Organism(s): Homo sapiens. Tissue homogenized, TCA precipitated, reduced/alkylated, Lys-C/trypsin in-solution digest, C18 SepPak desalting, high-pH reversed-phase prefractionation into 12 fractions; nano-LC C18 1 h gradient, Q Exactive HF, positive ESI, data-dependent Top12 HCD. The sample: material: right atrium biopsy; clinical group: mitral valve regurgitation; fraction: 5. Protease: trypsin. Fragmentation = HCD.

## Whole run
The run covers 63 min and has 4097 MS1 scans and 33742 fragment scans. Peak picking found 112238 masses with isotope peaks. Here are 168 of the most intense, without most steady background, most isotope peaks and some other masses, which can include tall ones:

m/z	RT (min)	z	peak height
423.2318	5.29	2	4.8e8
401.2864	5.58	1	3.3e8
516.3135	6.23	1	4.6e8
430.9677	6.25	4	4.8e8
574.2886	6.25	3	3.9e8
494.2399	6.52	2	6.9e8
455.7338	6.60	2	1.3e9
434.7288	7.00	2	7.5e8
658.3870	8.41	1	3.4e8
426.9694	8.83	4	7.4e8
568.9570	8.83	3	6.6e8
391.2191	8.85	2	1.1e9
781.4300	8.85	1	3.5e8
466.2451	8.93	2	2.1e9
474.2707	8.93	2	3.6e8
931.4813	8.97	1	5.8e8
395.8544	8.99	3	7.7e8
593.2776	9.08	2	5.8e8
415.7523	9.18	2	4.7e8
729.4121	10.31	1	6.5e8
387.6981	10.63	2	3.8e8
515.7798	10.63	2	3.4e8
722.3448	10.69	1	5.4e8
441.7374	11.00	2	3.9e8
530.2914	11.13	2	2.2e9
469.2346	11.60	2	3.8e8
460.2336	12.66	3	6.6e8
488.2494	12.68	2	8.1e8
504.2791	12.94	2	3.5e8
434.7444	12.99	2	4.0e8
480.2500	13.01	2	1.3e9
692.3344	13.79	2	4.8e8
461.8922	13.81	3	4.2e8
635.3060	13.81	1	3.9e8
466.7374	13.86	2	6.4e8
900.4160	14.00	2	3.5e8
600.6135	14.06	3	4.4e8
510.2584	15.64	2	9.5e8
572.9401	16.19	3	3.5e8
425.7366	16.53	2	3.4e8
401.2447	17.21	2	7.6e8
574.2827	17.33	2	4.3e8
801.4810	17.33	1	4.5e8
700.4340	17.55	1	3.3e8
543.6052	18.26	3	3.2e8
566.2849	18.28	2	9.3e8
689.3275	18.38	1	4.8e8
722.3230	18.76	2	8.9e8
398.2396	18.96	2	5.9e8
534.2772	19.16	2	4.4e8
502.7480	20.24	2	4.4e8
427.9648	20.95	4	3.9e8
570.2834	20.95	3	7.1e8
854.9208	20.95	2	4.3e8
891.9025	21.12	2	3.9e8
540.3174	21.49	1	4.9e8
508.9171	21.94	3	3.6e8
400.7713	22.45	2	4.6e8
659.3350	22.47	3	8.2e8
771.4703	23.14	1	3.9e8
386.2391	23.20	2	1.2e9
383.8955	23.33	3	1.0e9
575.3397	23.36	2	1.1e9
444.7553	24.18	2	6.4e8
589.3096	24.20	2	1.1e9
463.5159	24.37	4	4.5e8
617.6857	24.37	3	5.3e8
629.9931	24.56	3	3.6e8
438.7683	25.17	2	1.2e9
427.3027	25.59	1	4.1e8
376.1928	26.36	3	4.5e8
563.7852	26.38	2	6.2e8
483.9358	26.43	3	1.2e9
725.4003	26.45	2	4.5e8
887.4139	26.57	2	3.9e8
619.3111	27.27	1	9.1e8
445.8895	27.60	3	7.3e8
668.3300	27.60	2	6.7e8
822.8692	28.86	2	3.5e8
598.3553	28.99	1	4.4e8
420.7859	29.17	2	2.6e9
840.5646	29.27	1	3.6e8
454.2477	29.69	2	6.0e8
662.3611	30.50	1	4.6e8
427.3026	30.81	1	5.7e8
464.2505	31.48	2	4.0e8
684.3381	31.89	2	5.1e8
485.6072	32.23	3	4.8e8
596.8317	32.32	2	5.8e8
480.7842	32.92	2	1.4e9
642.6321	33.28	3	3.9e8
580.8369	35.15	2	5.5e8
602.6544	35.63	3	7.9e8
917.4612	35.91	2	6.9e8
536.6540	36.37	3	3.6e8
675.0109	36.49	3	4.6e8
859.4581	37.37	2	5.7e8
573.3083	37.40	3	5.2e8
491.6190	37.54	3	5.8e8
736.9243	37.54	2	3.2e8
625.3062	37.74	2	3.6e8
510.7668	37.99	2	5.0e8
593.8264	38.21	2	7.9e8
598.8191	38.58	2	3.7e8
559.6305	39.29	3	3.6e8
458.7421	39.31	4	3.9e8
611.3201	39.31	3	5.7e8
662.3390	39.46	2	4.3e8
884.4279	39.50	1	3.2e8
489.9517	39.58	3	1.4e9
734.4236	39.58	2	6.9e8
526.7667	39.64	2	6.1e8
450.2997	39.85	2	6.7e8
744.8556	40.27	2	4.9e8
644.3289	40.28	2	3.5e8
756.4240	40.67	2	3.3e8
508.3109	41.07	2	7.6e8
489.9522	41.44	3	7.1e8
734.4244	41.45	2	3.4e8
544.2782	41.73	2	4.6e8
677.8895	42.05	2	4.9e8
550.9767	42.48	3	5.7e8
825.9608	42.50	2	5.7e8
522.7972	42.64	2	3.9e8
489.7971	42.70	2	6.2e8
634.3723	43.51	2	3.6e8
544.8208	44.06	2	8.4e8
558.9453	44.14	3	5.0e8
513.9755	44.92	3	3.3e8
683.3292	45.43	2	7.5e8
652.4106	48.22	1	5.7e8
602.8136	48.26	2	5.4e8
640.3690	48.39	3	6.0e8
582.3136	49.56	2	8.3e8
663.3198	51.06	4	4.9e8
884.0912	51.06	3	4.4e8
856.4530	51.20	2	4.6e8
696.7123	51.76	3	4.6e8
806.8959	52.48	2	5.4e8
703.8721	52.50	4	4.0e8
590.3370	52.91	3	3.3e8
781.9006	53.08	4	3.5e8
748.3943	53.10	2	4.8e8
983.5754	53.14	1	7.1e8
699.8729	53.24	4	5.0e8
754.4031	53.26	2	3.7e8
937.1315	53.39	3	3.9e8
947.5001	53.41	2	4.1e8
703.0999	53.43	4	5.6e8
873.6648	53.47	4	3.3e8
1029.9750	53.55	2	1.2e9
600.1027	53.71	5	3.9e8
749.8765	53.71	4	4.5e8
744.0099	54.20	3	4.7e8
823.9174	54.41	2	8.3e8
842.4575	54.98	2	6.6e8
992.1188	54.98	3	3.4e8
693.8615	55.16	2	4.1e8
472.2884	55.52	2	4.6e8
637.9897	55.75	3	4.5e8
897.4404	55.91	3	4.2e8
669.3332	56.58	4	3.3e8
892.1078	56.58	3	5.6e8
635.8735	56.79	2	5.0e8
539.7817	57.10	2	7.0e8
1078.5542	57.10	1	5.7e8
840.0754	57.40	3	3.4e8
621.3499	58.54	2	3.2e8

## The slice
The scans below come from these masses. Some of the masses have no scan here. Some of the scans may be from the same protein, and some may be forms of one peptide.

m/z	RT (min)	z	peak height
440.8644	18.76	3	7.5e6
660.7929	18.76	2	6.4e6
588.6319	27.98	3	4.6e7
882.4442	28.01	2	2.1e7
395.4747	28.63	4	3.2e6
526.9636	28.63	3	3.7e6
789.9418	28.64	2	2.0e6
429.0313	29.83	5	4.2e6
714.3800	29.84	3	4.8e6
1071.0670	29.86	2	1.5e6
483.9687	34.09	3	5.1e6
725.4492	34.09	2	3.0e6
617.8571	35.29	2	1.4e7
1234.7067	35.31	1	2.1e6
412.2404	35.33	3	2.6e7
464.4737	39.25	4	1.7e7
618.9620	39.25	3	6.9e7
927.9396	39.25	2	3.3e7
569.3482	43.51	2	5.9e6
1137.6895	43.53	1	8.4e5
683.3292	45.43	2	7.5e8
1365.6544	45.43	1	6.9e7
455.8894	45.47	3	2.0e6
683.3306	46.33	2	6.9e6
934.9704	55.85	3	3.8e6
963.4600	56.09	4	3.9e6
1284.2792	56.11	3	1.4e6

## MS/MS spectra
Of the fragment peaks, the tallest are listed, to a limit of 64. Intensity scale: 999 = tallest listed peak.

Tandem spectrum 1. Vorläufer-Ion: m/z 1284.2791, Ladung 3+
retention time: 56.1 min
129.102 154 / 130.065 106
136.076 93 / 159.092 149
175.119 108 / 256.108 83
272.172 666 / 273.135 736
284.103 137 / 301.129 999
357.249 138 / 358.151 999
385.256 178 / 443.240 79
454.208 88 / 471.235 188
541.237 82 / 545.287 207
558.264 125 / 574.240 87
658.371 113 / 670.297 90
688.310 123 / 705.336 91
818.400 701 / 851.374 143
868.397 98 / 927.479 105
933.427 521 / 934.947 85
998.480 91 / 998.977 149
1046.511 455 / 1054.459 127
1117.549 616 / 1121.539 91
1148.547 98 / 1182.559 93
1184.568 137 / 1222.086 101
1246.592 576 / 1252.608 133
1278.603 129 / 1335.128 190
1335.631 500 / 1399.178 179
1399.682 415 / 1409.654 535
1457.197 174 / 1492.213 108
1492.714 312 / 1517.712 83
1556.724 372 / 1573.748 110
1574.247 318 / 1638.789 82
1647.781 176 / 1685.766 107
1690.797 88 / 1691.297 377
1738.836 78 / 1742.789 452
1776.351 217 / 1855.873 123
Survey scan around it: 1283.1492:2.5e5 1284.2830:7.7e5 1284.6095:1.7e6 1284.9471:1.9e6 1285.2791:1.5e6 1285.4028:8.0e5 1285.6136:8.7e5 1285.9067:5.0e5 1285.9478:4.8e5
Best candidate: NWGLSFYADKPETTKEQLGEFYEALDC[Carbamidomethyl]LC[Carbamidomethyl]IPR (confidence 0.99)
Peak assignments:
- 136.076: Y immonium
- 159.092: W immonium
- 175.119: y1
- 272.172: y2
- 273.135: a2
- 284.103: b2-NH3
- 301.129: b2
- 358.151: b3
- 385.256: y3
- 443.240: a4
- 454.208: b4-NH3
- 471.235: b4
- 541.237: b5-NH3
- 545.287: y4
- 558.264: b5
- 658.371: y5
- 688.310: b6-NH3
- 705.336: b6
- 818.400: y6
- 851.374: b7-NH3
- 868.397: b7
- 933.427: y7
- 998.480: b17++
- 998.977: b17++ isotope
- 1046.511: y8
- 1054.459: b9
- 1117.549: y9
- 1182.559: b10
- 1222.086: y20++
- 1246.592: y10
- 1278.603: parent-NH3+++
- 1335.128: y22++
- 1335.631: y22++ isotope
- 1399.178: y23++
- 1399.682: y23++ isotope
- 1409.654: y11
- 1492.213: y25++
- 1492.714: y25++ isotope
- 1556.724: y12
- 1573.748: y26++
- 1574.247: y26++ isotope
- 1685.766: y13
- 1690.797: y28++
- 1738.836: b15
- 1742.789: y14
- 1855.873: y15

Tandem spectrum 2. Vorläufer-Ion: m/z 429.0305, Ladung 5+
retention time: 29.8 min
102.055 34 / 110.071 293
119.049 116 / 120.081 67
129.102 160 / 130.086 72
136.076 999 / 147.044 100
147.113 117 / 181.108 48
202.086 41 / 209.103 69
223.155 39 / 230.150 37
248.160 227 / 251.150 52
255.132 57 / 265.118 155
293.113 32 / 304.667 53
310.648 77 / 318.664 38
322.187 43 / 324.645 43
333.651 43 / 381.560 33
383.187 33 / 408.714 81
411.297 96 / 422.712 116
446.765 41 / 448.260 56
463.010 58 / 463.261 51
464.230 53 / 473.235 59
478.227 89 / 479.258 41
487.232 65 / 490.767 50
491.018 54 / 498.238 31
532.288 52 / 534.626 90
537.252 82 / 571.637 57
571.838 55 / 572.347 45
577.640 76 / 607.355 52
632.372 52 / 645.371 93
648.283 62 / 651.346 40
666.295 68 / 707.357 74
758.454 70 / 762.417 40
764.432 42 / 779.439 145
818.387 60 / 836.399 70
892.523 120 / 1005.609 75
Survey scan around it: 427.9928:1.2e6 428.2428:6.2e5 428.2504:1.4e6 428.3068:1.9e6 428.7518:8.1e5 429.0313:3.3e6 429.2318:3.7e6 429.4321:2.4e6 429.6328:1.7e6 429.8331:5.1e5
Best candidate: YEGGREHVAHLLFLRDTK (confidence 0.99)
Peak assignments:
- 102.055: E immonium
- 110.071: H immonium
- 120.081: F immonium
- 129.102: y1-H2O
- 130.086: y1-NH3
- 136.076: Y immonium
- 147.113: y1
- 181.108: internal AH-CO
- 209.103: internal AH
- 223.155: internal HL-CO
- 230.150: y2-H2O
- 248.160: y2
- 251.150: internal HL
- 265.118: a2
- 293.113: b2
- 322.187: internal AHL
- 381.560: y9+++
- 446.765: y7++
- 532.288: internal FLRD
- 571.838: y9++
- 607.355: y10++
- 632.372: y5
- 762.417: y6-NH3
- 779.439: y6
- 892.523: y7
- 1005.609: y8

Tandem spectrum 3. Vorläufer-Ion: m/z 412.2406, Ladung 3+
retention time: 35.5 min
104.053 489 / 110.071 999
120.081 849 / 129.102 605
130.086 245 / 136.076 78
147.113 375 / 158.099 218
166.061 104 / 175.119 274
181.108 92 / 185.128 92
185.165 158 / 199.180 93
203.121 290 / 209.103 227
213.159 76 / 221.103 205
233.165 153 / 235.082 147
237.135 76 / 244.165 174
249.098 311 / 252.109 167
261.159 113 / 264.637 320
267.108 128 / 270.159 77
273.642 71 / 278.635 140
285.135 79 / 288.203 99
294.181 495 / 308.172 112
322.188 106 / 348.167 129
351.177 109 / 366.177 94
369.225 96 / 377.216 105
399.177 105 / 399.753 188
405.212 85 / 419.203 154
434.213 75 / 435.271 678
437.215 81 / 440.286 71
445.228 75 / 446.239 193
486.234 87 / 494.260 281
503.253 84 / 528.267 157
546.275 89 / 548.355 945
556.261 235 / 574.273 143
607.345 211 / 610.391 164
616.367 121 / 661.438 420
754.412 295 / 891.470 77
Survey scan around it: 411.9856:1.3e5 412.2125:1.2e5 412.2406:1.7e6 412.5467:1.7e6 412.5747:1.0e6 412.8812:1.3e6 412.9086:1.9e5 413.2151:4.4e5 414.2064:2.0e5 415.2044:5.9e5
Best candidate: EHVAHLLFLR (confidence 0.99)
Peak assignments:
- 110.071: H immonium
- 120.081: F immonium
- 175.119: y1
- 181.108: internal AH-CO
- 209.103: internal AH
- 233.165: internal LF-CO
- 237.135: internal HV
- 249.098: b2-H2O
- 261.159: internal LF
- 267.108: b2
- 278.635: b5-H2O++
- 288.203: y2
- 308.172: internal HVA
- 322.188: internal AHL
- 348.167: b3-H2O
- 366.177: b3
- 369.225: y9+++
- 399.753: y6++
- 419.203: b4-H2O
- 435.271: y3
- 437.215: b4
- 445.228: internal HVAH
- 546.275: a5
- 548.355: y4
- 556.261: b5-H2O
- 574.273: b5
- 661.438: y5

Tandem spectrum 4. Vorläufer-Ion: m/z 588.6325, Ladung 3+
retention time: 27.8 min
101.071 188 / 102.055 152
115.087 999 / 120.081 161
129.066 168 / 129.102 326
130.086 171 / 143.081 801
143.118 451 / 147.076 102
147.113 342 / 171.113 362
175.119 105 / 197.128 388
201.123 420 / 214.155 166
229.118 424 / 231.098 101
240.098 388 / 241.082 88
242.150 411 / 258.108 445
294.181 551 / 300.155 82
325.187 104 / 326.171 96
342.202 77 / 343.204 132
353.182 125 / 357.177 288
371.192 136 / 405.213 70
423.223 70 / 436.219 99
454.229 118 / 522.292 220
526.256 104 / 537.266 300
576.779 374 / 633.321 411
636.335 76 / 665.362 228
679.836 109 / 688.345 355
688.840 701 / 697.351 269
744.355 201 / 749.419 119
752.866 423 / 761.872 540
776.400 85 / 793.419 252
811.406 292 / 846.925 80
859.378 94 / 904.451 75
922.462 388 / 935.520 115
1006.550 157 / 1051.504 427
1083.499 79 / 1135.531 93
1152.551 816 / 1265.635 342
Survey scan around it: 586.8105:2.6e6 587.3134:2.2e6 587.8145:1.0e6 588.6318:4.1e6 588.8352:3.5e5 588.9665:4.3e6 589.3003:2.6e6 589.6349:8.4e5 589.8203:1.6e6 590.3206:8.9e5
Best candidate: AAVEQLTEEQKNEFK (confidence 0.99)
Peak assignments:
- 101.071: Q immonium
- 102.055: E immonium
- 115.087: a2
- 120.081: F immonium
- 129.102: y1-H2O
- 130.086: y1-NH3
- 143.081: b2
- 143.118: internal AV-CO
- 147.113: y1
- 171.113: internal AV
- 201.123: internal VE-CO
- 214.155: a3
- 229.118: internal VE
- 231.098: internal TE
- 240.098: internal EQ-H2O
- 242.150: b3
- 258.108: internal EQ
- 294.181: y2
- 300.155: internal AVE
- 353.182: b4-H2O
- 357.177: internal VEQ
- 371.192: b4
- 405.213: y3-H2O
- 423.223: y3
- 526.256: y8++
- 537.266: y4
- 576.779: y9++
- 633.321: y10++
- 665.362: y5
- 688.345: y11-H2O++
- 688.840: y11-NH3++
- 697.351: y11++
- 752.866: y12-H2O++
- 761.872: y12++
- 776.400: y6-NH3
- 793.419: y6
- 811.406: y13++
- 846.925: y14++
- 904.451: y7-H2O
- 922.462: y7
- 1051.504: y8
- 1135.531: y9-NH3
- 1152.551: y9
- 1265.635: y10

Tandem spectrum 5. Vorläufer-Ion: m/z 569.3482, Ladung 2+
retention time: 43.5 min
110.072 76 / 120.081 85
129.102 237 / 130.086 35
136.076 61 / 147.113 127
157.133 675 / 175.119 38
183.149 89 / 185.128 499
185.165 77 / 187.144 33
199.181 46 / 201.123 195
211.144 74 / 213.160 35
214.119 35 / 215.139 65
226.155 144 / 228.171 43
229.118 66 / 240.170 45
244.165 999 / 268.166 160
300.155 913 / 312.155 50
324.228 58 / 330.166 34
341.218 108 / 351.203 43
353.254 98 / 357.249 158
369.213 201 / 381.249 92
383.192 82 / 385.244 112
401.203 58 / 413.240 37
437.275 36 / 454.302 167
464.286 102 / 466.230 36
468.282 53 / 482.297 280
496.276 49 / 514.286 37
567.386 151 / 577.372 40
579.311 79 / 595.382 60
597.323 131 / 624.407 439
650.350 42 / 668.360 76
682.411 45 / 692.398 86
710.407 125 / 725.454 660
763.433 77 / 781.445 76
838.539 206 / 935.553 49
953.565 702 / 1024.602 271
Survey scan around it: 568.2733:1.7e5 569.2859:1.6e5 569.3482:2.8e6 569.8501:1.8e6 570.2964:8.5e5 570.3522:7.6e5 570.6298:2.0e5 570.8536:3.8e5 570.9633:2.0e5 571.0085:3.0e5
Best candidate: LADLTGPIIPK (confidence 0.99)
Peak assignments:
- 129.102: y1-H2O
- 130.086: y1-NH3
- 147.113: y1
- 157.133: a2
- 183.149: internal PI-CO
- 185.128: b2
- 187.144: internal LT-CO
- 201.123: internal DL-CO
- 211.144: internal PI
- 215.139: internal LT
- 226.155: y2-H2O
- 229.118: internal DL
- 244.165: y2
- 268.166: internal GPI
- 300.155: b3
- 312.155: internal DLT-H2O
- 324.228: internal PII
- 330.166: internal DLT
- 357.249: y3
- 369.213: internal LTGP
- 381.249: internal GPII
- 385.244: a4
- 401.203: internal ADLT
- 413.240: b4
- 468.282: y9-H2O++
- 496.276: b5-H2O
- 514.286: b5
- 567.386: y5
- 624.407: y6
- 650.350: b7-H2O
- 668.360: b7
- 725.454: y7
- 763.433: b8-H2O
- 781.445: b8
- 838.539: y8
- 935.553: y9-H2O
- 953.565: y9
- 1024.602: y10

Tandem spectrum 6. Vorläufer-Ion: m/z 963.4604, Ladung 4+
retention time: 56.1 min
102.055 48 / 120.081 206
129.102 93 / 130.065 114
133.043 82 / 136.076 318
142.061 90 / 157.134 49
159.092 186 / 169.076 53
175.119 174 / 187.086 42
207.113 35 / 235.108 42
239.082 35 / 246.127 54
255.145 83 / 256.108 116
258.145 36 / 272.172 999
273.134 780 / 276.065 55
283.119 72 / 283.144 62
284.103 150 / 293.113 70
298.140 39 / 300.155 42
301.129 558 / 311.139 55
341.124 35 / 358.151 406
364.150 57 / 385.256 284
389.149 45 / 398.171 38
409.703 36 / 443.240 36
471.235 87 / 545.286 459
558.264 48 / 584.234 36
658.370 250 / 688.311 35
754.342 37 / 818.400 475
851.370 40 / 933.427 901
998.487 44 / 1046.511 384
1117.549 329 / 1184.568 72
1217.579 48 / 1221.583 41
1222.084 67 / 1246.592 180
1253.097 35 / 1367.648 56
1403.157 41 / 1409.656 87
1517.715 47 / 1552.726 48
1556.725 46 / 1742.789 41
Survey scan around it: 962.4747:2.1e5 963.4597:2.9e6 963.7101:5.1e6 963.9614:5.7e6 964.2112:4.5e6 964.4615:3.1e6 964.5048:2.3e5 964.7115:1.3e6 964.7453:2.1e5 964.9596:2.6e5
Same neutral mass as scan 1, at another charge and at about the same time. Recurring here: that scan's y7, y8, y9, y10, y11, y12, y14 and y20++.
Best candidate: NWGLSFYADKPETTKEQLGEFYEALDC[Carbamidomethyl]LC[Carbamidomethyl]IPR (confidence 0.99)
Peak assignments:
- 102.055: E immonium
- 120.081: F immonium
- 133.043: C(cam) immonium
- 136.076: Y immonium
- 159.092: W immonium
- 175.119: y1
- 207.113: internal SF-CO
- 235.108: internal SF
- 255.145: y2-NH3
- 258.145: internal KE
- 272.172: y2
- 273.134: a2
- 276.065: internal DC[Carbamidomethyl]
- 283.119: b2-H2O
- 283.144: internal FY-CO
- 284.103: b2-NH3
- 293.113: internal YE
- 300.155: internal LGE
- 301.129: b2
- 311.139: internal FY
- 341.124: b3-NH3
- 358.151: b3
- 364.150: internal YEA
- 385.256: y3
- 389.149: internal LDC[Carbamidomethyl]
- 398.171: internal SFY
- 409.703: y6++
- 443.240: a4
- 471.235: b4
- 545.286: y4
- 558.264: b5
- 658.370: y5
- 688.311: b6-NH3
- 818.400: y6
- 851.370: b7-NH3
- 933.427: y7
- 1046.511: y8
- 1117.549: y9
- 1221.583: b21++
- 1222.084: y20++
- 1246.592: y10
- 1367.648: b23++
- 1403.157: b24++
- 1409.656: y11
- 1556.725: y12
- 1742.789: y14

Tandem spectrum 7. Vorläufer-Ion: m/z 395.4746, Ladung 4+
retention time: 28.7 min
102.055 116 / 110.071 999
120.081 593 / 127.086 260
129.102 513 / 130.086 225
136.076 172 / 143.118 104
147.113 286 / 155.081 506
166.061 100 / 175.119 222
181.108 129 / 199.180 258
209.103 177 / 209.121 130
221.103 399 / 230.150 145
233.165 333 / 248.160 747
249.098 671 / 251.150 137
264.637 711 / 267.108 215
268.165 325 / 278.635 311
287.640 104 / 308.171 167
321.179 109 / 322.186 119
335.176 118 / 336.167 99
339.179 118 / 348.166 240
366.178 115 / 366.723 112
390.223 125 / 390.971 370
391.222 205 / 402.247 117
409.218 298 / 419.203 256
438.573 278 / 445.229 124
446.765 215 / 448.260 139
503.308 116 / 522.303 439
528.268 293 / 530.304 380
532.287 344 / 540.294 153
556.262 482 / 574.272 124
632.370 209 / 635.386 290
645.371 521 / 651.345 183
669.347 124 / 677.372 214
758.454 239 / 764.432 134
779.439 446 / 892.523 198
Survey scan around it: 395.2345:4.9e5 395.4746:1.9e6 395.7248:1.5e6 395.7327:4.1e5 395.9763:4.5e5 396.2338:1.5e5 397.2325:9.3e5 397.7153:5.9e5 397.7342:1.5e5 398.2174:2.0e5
Against scan 3, the neutral mass is about 344.17 Da heavier. The peaks in common include that scan's b2, b3 and b5. Moved by the same mass: that scan's y2 to 632.370 (y5 here), y3 to 779.439 (y6 here), y4 to 892.523 (y7 here).
Best candidate: EHVAHLLFLRDTK (confidence 0.99)
Peak assignments:
- 102.055: a1
- 110.071: H immonium
- 120.081: F immonium
- 129.102: y1-H2O
- 130.086: y1-NH3
- 147.113: y1
- 181.108: internal AH-CO
- 209.103: internal AH
- 230.150: y2-H2O
- 248.160: y2
- 249.098: b2-H2O
- 251.150: internal HL
- 267.108: b2
- 278.635: b5-H2O++
- 287.640: b5++
- 308.171: internal HVA
- 322.186: internal AHL
- 335.176: b6-H2O++
- 348.166: b3-H2O
- 366.178: b3
- 390.223: y6++
- 390.971: parent-H2O++++
- 391.222: parent-H2O++++ isotope
- 419.203: b4-H2O
- 445.229: internal HVAH
- 446.765: y7++
- 503.308: y8++
- 532.287: internal FLRD
- 556.262: b5-H2O
- 574.272: b5
- 632.370: y5
- 669.347: b6-H2O
- 779.439: y6
- 892.523: y7

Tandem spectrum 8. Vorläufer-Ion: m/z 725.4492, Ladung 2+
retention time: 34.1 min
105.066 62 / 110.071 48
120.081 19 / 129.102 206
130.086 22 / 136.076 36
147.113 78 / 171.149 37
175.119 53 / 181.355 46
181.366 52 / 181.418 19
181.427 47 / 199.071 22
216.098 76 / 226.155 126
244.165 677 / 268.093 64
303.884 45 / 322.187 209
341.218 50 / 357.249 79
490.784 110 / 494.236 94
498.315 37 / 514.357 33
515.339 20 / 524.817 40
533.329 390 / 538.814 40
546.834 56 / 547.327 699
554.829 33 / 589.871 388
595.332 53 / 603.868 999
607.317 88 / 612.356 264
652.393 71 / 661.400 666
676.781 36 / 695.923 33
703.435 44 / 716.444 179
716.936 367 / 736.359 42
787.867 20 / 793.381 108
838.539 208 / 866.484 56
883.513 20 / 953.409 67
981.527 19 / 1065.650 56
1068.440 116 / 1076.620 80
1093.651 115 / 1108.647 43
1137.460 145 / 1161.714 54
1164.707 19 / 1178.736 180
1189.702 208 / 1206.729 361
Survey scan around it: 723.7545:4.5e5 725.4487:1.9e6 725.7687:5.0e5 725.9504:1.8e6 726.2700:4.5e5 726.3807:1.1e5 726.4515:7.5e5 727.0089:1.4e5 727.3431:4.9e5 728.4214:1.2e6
Relative to scan 5, the neutral mass is about 312.20 Da heavier. Recurring here: scan 5's y1, y2, y3 and y8. Shifted by that mass: scan 5's b3 to 612.356 (b5 here), b8 to 1093.651 (b10 here).
Best candidate: RRLADLTGPIIPK (confidence 0.99)
Peak assignments:
- 129.102: y1-H2O
- 130.086: y1-NH3
- 147.113: y1
- 226.155: y2-H2O
- 244.165: y2
- 357.249: y3
- 490.784: b9++
- 538.814: b10-NH3++
- 547.327: b10++
- 595.332: b5-NH3
- 603.868: b11++
- 612.356: b5
- 652.393: b12++
- 716.444: parent-H2O++
- 716.936: parent-NH3++
- 838.539: y8
- 866.484: b8-NH3
- 883.513: b8
- 1065.650: a10
- 1076.620: b10-NH3
- 1093.651: b10
- 1178.736: a11
- 1189.702: b11-NH3
- 1206.729: b11

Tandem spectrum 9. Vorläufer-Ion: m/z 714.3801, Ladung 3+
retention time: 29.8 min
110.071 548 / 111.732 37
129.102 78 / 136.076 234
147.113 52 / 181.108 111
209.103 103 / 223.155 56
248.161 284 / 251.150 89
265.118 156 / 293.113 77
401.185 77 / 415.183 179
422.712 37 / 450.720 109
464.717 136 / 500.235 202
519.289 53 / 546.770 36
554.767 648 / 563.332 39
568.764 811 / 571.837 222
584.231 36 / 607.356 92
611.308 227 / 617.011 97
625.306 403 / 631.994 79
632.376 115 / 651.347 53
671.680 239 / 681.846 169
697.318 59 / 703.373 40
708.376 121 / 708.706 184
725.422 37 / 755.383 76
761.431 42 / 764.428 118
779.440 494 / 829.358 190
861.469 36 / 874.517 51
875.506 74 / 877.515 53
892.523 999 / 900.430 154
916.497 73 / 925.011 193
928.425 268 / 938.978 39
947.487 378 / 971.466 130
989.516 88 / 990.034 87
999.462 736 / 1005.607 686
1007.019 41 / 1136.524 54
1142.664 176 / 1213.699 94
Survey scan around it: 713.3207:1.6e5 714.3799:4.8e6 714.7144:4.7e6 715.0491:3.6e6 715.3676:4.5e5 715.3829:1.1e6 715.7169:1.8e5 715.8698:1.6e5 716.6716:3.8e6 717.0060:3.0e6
The same neutral mass as scan 2, in a different charge state and at about the same time. Recurring here: scan 2's y1, y2, y5, y6, y7, y8, y9++ and y10++.
Best candidate: YEGGREHVAHLLFLRDTK (confidence 0.99)
Peak assignments:
- 110.071: H immonium
- 129.102: y1-H2O
- 136.076: Y immonium
- 147.113: y1
- 181.108: internal AH-CO
- 209.103: internal AH
- 223.155: internal HL-CO
- 248.161: y2
- 251.150: internal HL
- 265.118: a2
- 293.113: b2
- 415.183: b7++
- 464.717: b8++
- 500.235: b9++
- 519.289: y4
- 568.764: b10++
- 571.837: y9++
- 607.356: y10++
- 617.011: y16+++
- 625.306: b11++
- 632.376: y5
- 681.846: b12++
- 708.376: parent-H2O+++
- 708.706: parent-NH3+++
- 725.422: y12++
- 755.383: b13++
- 761.431: y6-H2O
- 779.440: y6
- 829.358: b7
- 874.517: y7-H2O
- 892.523: y7
- 900.430: a8
- 916.497: y16-NH3++
- 925.011: y16++
- 928.425: b8
- 938.978: b16-NH3++
- 947.487: b16++
- 971.466: a9
- 999.462: b9
- 1005.607: y8
- 1136.524: b10
- 1142.664: y9
- 1213.699: y10

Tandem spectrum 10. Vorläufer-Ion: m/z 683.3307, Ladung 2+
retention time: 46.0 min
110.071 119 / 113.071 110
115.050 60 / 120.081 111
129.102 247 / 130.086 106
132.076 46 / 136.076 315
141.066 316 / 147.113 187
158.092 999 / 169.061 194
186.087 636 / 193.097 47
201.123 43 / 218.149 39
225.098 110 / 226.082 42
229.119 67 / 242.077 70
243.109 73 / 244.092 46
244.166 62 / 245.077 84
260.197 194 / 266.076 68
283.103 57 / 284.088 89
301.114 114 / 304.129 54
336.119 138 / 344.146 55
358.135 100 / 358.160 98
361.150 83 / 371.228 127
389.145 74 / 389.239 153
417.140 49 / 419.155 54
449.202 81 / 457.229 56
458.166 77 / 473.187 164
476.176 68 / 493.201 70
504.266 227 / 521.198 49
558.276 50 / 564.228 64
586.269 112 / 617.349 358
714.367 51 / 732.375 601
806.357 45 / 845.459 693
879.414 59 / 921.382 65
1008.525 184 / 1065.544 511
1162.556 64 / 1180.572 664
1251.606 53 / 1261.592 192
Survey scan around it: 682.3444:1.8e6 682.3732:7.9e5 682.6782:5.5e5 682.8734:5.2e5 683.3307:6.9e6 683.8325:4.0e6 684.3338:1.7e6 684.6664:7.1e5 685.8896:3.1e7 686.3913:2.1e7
Best candidate: NADGYIDLDELK (confidence 0.99)
Peak assignments:
- 129.102: y1-H2O
- 130.086: y1-NH3
- 136.076: Y immonium
- 147.113: y1
- 158.092: a2
- 169.061: b2-NH3
- 186.087: b2
- 201.123: internal ID-CO
- 229.119: internal ID
- 244.092: internal ADG
- 245.077: internal DE
- 260.197: y2
- 283.103: b3-H2O
- 284.088: b3-NH3
- 301.114: b3
- 336.119: internal DGY
- 344.146: internal DLD
- 358.135: b4
- 358.160: internal LDE
- 371.228: y3-H2O
- 389.239: y3
- 449.202: internal DGYI
- 457.229: internal IDLD
- 473.187: internal DLDE
- 493.201: a5
- 504.266: y4
- 521.198: b5
- 617.349: y5
- 714.367: y6-H2O
- 732.375: y6
- 845.459: y7
- 1008.525: y8
- 1065.544: y9
- 1162.556: y10-H2O
- 1180.572: y10
- 1251.606: y11

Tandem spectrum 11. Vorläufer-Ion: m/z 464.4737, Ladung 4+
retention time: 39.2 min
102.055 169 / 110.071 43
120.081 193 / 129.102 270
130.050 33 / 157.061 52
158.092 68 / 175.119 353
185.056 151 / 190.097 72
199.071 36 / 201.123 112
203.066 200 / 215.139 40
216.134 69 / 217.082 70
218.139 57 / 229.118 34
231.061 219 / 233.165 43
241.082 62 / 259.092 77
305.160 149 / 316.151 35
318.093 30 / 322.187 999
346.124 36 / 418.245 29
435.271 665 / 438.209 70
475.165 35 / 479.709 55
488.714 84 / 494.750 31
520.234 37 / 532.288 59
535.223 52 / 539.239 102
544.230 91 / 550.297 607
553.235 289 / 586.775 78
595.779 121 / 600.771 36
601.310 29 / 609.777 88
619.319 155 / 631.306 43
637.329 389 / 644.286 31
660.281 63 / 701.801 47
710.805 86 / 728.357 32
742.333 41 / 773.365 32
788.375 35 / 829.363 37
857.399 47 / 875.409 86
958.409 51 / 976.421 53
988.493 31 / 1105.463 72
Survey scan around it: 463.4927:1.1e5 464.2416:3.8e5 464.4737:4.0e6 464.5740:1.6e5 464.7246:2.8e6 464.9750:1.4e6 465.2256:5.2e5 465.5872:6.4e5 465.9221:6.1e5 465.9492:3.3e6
Best candidate: DDSKGKSEEELSDLFR (confidence 0.99)
Peak assignments:
- 102.055: E immonium
- 120.081: F immonium
- 158.092: y1-NH3
- 175.119: y1
- 199.071: internal SE-H2O
- 201.123: internal LS
- 203.066: a2
- 216.134: internal SK
- 217.082: internal SE
- 218.139: y3++
- 229.118: internal DL
- 231.061: b2
- 241.082: internal EE-H2O
- 259.092: internal EE
- 305.160: y2-NH3
- 316.151: internal LSD
- 318.093: b3
- 322.187: y2
- 346.124: internal SEE
- 418.245: y3-NH3
- 435.271: y3
- 475.165: internal SEEE
- 479.709: b9-H2O++
- 488.714: b9++
- 532.288: y4-H2O
- 544.230: b10-H2O++
- 550.297: y4
- 553.235: b10++
- 600.771: b11-H2O++
- 609.777: b11++
- 619.319: y5-H2O
- 631.306: b6
- 637.329: y5
- 644.286: b12-H2O++
- 701.801: b13-H2O++
- 710.805: b13++
- 829.363: b8-H2O
- 958.409: b9-H2O
- 976.421: b9
- 1105.463: b10

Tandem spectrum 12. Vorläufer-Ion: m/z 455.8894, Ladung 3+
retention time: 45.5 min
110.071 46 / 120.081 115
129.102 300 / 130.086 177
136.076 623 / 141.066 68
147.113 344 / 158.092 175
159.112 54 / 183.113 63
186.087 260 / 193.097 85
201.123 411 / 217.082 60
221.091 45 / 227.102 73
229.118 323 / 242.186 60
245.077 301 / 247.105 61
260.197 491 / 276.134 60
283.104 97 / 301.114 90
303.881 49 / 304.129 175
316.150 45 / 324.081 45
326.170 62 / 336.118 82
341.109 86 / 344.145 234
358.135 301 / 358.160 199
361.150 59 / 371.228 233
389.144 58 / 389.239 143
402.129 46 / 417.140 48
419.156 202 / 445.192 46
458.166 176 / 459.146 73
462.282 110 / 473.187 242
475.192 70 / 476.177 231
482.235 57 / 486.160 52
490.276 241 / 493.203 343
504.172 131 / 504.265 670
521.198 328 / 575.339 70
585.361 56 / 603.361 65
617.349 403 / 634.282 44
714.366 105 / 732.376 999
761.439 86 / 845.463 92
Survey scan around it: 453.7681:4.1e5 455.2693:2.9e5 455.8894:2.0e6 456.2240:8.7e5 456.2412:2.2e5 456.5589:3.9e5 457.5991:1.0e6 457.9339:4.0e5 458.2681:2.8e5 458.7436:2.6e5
Same neutral mass as scan 10, at another charge. The peaks in common include scan 10's b5, y1, y2, y3, y4, y5, y6 and y7.
Best candidate: NADGYIDLDELK (confidence 0.99)
Peak assignments:
- 129.102: y1-H2O
- 130.086: y1-NH3
- 136.076: Y immonium
- 147.113: y1
- 158.092: a2
- 186.087: b2
- 193.097: internal GY-CO
- 201.123: internal ID-CO
- 217.082: internal DE-CO
- 221.091: internal GY
- 229.118: internal ID
- 242.186: y2-H2O
- 245.077: internal DE
- 260.197: y2
- 283.104: b3-H2O
- 301.114: b3
- 336.118: internal DGY
- 341.109: b4-NH3
- 344.145: internal DLD
- 358.135: b4
- 358.160: internal LDE
- 371.228: y3-H2O
- 389.239: y3
- 473.187: internal DLDE
- 493.203: a5
- 504.172: b5-NH3
- 504.265: y4
- 521.198: b5
- 617.349: y5
- 634.282: b6
- 714.366: y6-H2O
- 732.376: y6
- 845.463: y7

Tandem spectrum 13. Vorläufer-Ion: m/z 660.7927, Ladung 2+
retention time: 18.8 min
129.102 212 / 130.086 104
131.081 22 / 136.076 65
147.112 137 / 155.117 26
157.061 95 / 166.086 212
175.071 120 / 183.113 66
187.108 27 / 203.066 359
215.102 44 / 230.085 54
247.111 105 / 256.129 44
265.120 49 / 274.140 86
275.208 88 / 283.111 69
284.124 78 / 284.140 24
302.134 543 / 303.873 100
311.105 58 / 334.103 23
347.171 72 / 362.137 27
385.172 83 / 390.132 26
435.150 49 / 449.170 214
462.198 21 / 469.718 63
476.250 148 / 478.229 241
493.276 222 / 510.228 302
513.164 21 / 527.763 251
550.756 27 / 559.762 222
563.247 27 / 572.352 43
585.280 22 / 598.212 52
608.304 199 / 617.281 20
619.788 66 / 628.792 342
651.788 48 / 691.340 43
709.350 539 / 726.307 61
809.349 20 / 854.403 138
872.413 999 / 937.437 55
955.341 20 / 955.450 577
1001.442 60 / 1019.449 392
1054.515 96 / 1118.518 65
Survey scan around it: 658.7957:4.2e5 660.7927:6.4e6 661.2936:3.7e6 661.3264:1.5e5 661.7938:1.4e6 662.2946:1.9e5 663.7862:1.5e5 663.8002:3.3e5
Best candidate: SDVM[Oxidation]YTDW[Dioxidation]KK (confidence 0.90)
Peak assignments:
- 129.102: y1-H2O
- 130.086: y1-NH3
- 136.076: Y immonium
- 147.112: y1
- 175.071: a2
- 187.108: internal DV-CO
- 203.066: b2
- 215.102: internal DV
- 247.111: internal VM[Oxidation]
- 265.120: internal YT
- 274.140: a3
- 275.208: y2
- 283.111: internal M[Oxidation]Y-CO
- 284.124: b3-H2O
- 302.134: b3
- 311.105: internal M[Oxidation]Y
- 334.103: internal DW[Dioxidation]
- 347.171: internal W[Dioxidation]K
- 362.137: internal DVM[Oxidation]
- 385.172: b4-CH4SO
- 435.150: internal TDW[Dioxidation]
- 449.170: b4
- 462.198: internal DW[Dioxidation]K
- 476.250: y3-NH3
- 478.229: y7-CH4SO++
- 493.276: y3
- 510.228: y7++
- 527.763: y8-CH4SO++
- 550.756: y8-H2O++
- 559.762: y8++
- 563.247: internal TDW[Dioxidation]K
- 585.280: y9-CH4SO++
- 598.212: internal YTDW[Dioxidation]
- 608.304: y4
- 617.281: y9++
- 628.792: parent-CH4SO++
- 651.788: parent-H2O++
- 691.340: y5-H2O
- 709.350: y5
- 854.403: y6-H2O
- 872.413: y6
- 955.450: y7-CH4SO
- 1001.442: y7-H2O
- 1019.449: y7
- 1054.515: y8-CH4SO
- 1118.518: y8

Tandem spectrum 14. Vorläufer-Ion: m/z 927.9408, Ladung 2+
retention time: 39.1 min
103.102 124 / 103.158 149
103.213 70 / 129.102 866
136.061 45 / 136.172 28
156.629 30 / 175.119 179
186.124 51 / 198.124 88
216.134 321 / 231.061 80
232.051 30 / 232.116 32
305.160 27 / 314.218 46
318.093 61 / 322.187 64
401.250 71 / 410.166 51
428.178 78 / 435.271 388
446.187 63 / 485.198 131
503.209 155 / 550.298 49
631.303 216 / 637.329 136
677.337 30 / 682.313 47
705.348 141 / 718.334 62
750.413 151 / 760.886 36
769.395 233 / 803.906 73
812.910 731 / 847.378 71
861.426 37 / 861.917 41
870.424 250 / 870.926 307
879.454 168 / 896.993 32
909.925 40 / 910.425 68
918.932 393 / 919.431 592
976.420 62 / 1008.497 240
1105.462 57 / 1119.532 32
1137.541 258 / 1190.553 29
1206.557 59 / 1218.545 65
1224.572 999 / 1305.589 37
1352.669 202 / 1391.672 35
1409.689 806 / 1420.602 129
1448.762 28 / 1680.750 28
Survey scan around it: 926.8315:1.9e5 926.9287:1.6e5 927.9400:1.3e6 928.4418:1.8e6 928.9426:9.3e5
The same neutral mass as scan 11, in a different charge state and at about the same time. Recurring here: that scan's b6, b9, b10, y1, y2, y3, y4 and y5.
Best candidate: DDSKGKSEEELSDLFR (confidence 0.99)
Peak assignments:
- 175.119: y1
- 186.124: internal KG
- 198.124: internal SK-H2O
- 216.134: internal SK
- 231.061: b2
- 305.160: y2-NH3
- 314.218: internal KGK
- 318.093: b3
- 322.187: y2
- 401.250: internal SKGK
- 428.178: b4-H2O
- 435.271: y3
- 446.187: b4
- 485.198: b5-H2O
- 503.209: b5
- 550.298: y4
- 631.303: b6
- 637.329: y5
- 705.348: y12++
- 718.334: b7
- 750.413: y6
- 760.886: y13-NH3++
- 769.395: y13++
- 803.906: y14-H2O++
- 812.910: y14++
- 847.378: b8
- 861.426: y15-H2O++
- 861.917: y15-NH3++
- 870.424: y15++
- 870.926: y15++ isotope
- 879.454: y7
- 918.932: parent-H2O++
- 919.431: parent-NH3++
- 976.420: b9
- 1008.497: y8
- 1105.462: b10
- 1119.532: y9-H2O
- 1137.541: y9
- 1190.553: a11
- 1206.557: y10-H2O
- 1218.545: b11
- 1224.572: y10
- 1305.589: b12
- 1352.669: y11
- 1391.672: y12-H2O
- 1409.689: y12
- 1420.602: b13
- 1680.750: b15

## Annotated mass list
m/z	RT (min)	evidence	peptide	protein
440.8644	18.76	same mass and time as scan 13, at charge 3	SDVM[Oxidation]YTDW[Dioxidation]KK	ORM2
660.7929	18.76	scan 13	SDVM[Oxidation]YTDW[Dioxidation]KK	ORM2
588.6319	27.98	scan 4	AAVEQLTEEQKNEFK	TNNC1
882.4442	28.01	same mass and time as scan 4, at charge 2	AAVEQLTEEQKNEFK	TNNC1
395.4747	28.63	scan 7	EHVAHLLFLRDTK	ORM2
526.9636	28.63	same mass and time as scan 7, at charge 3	EHVAHLLFLRDTK	ORM2
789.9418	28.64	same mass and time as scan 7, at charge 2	EHVAHLLFLRDTK	ORM2
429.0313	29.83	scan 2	YEGGREHVAHLLFLRDTK	ORM2
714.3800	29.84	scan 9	YEGGREHVAHLLFLRDTK	ORM2
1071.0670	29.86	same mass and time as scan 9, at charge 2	YEGGREHVAHLLFLRDTK	ORM2
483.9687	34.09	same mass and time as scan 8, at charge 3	RRLADLTGPIIPK	TMOD1
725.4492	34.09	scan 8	RRLADLTGPIIPK	TMOD1
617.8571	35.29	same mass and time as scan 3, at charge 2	EHVAHLLFLR	ORM2
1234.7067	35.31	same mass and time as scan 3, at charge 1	EHVAHLLFLR	ORM2
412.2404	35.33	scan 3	EHVAHLLFLR	ORM2
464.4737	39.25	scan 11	DDSKGKSEEELSDLFR	TNNC1
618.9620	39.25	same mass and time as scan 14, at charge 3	DDSKGKSEEELSDLFR	TNNC1
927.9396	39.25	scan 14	DDSKGKSEEELSDLFR	TNNC1
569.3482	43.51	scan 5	LADLTGPIIPK	TMOD1
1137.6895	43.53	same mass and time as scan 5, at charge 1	LADLTGPIIPK	TMOD1
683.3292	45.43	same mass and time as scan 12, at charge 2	NADGYIDLDELK	TNNC1
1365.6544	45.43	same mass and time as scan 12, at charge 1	NADGYIDLDELK	TNNC1
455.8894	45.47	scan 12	NADGYIDLDELK	TNNC1
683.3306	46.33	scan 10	NADGYIDLDELK	TNNC1
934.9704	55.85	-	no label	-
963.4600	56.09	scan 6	NWGLSFYADKPETTKEQLGEFYEALDC[Carbamidomethyl]LC[Carbamidomethyl]IPR	ORM2
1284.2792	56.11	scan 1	NWGLSFYADKPETTKEQLGEFYEALDC[Carbamidomethyl]LC[Carbamidomethyl]IPR	ORM2

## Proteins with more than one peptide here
- Scans 1, 2, 3, 6, 7, 9 and 13: 5 peptides of Alpha-1-acid glycoprotein 2 (ORM2, P19652). These scans cover residues 109-126 and 139-180 of its 201 residues.
- Scans 4, 10, 11, 12 and 14: 3 peptides of Troponin C, slow skeletal and cardiac muscles (TNNC1, P63316). These scans cover residues 7-21, 87-102 and 107-118 of its 161 residues.
- Scans 5 and 8: 2 peptides of Tropomodulin-1 (TMOD1, P28289). These scans cover residues 342-354 of its 359 residues.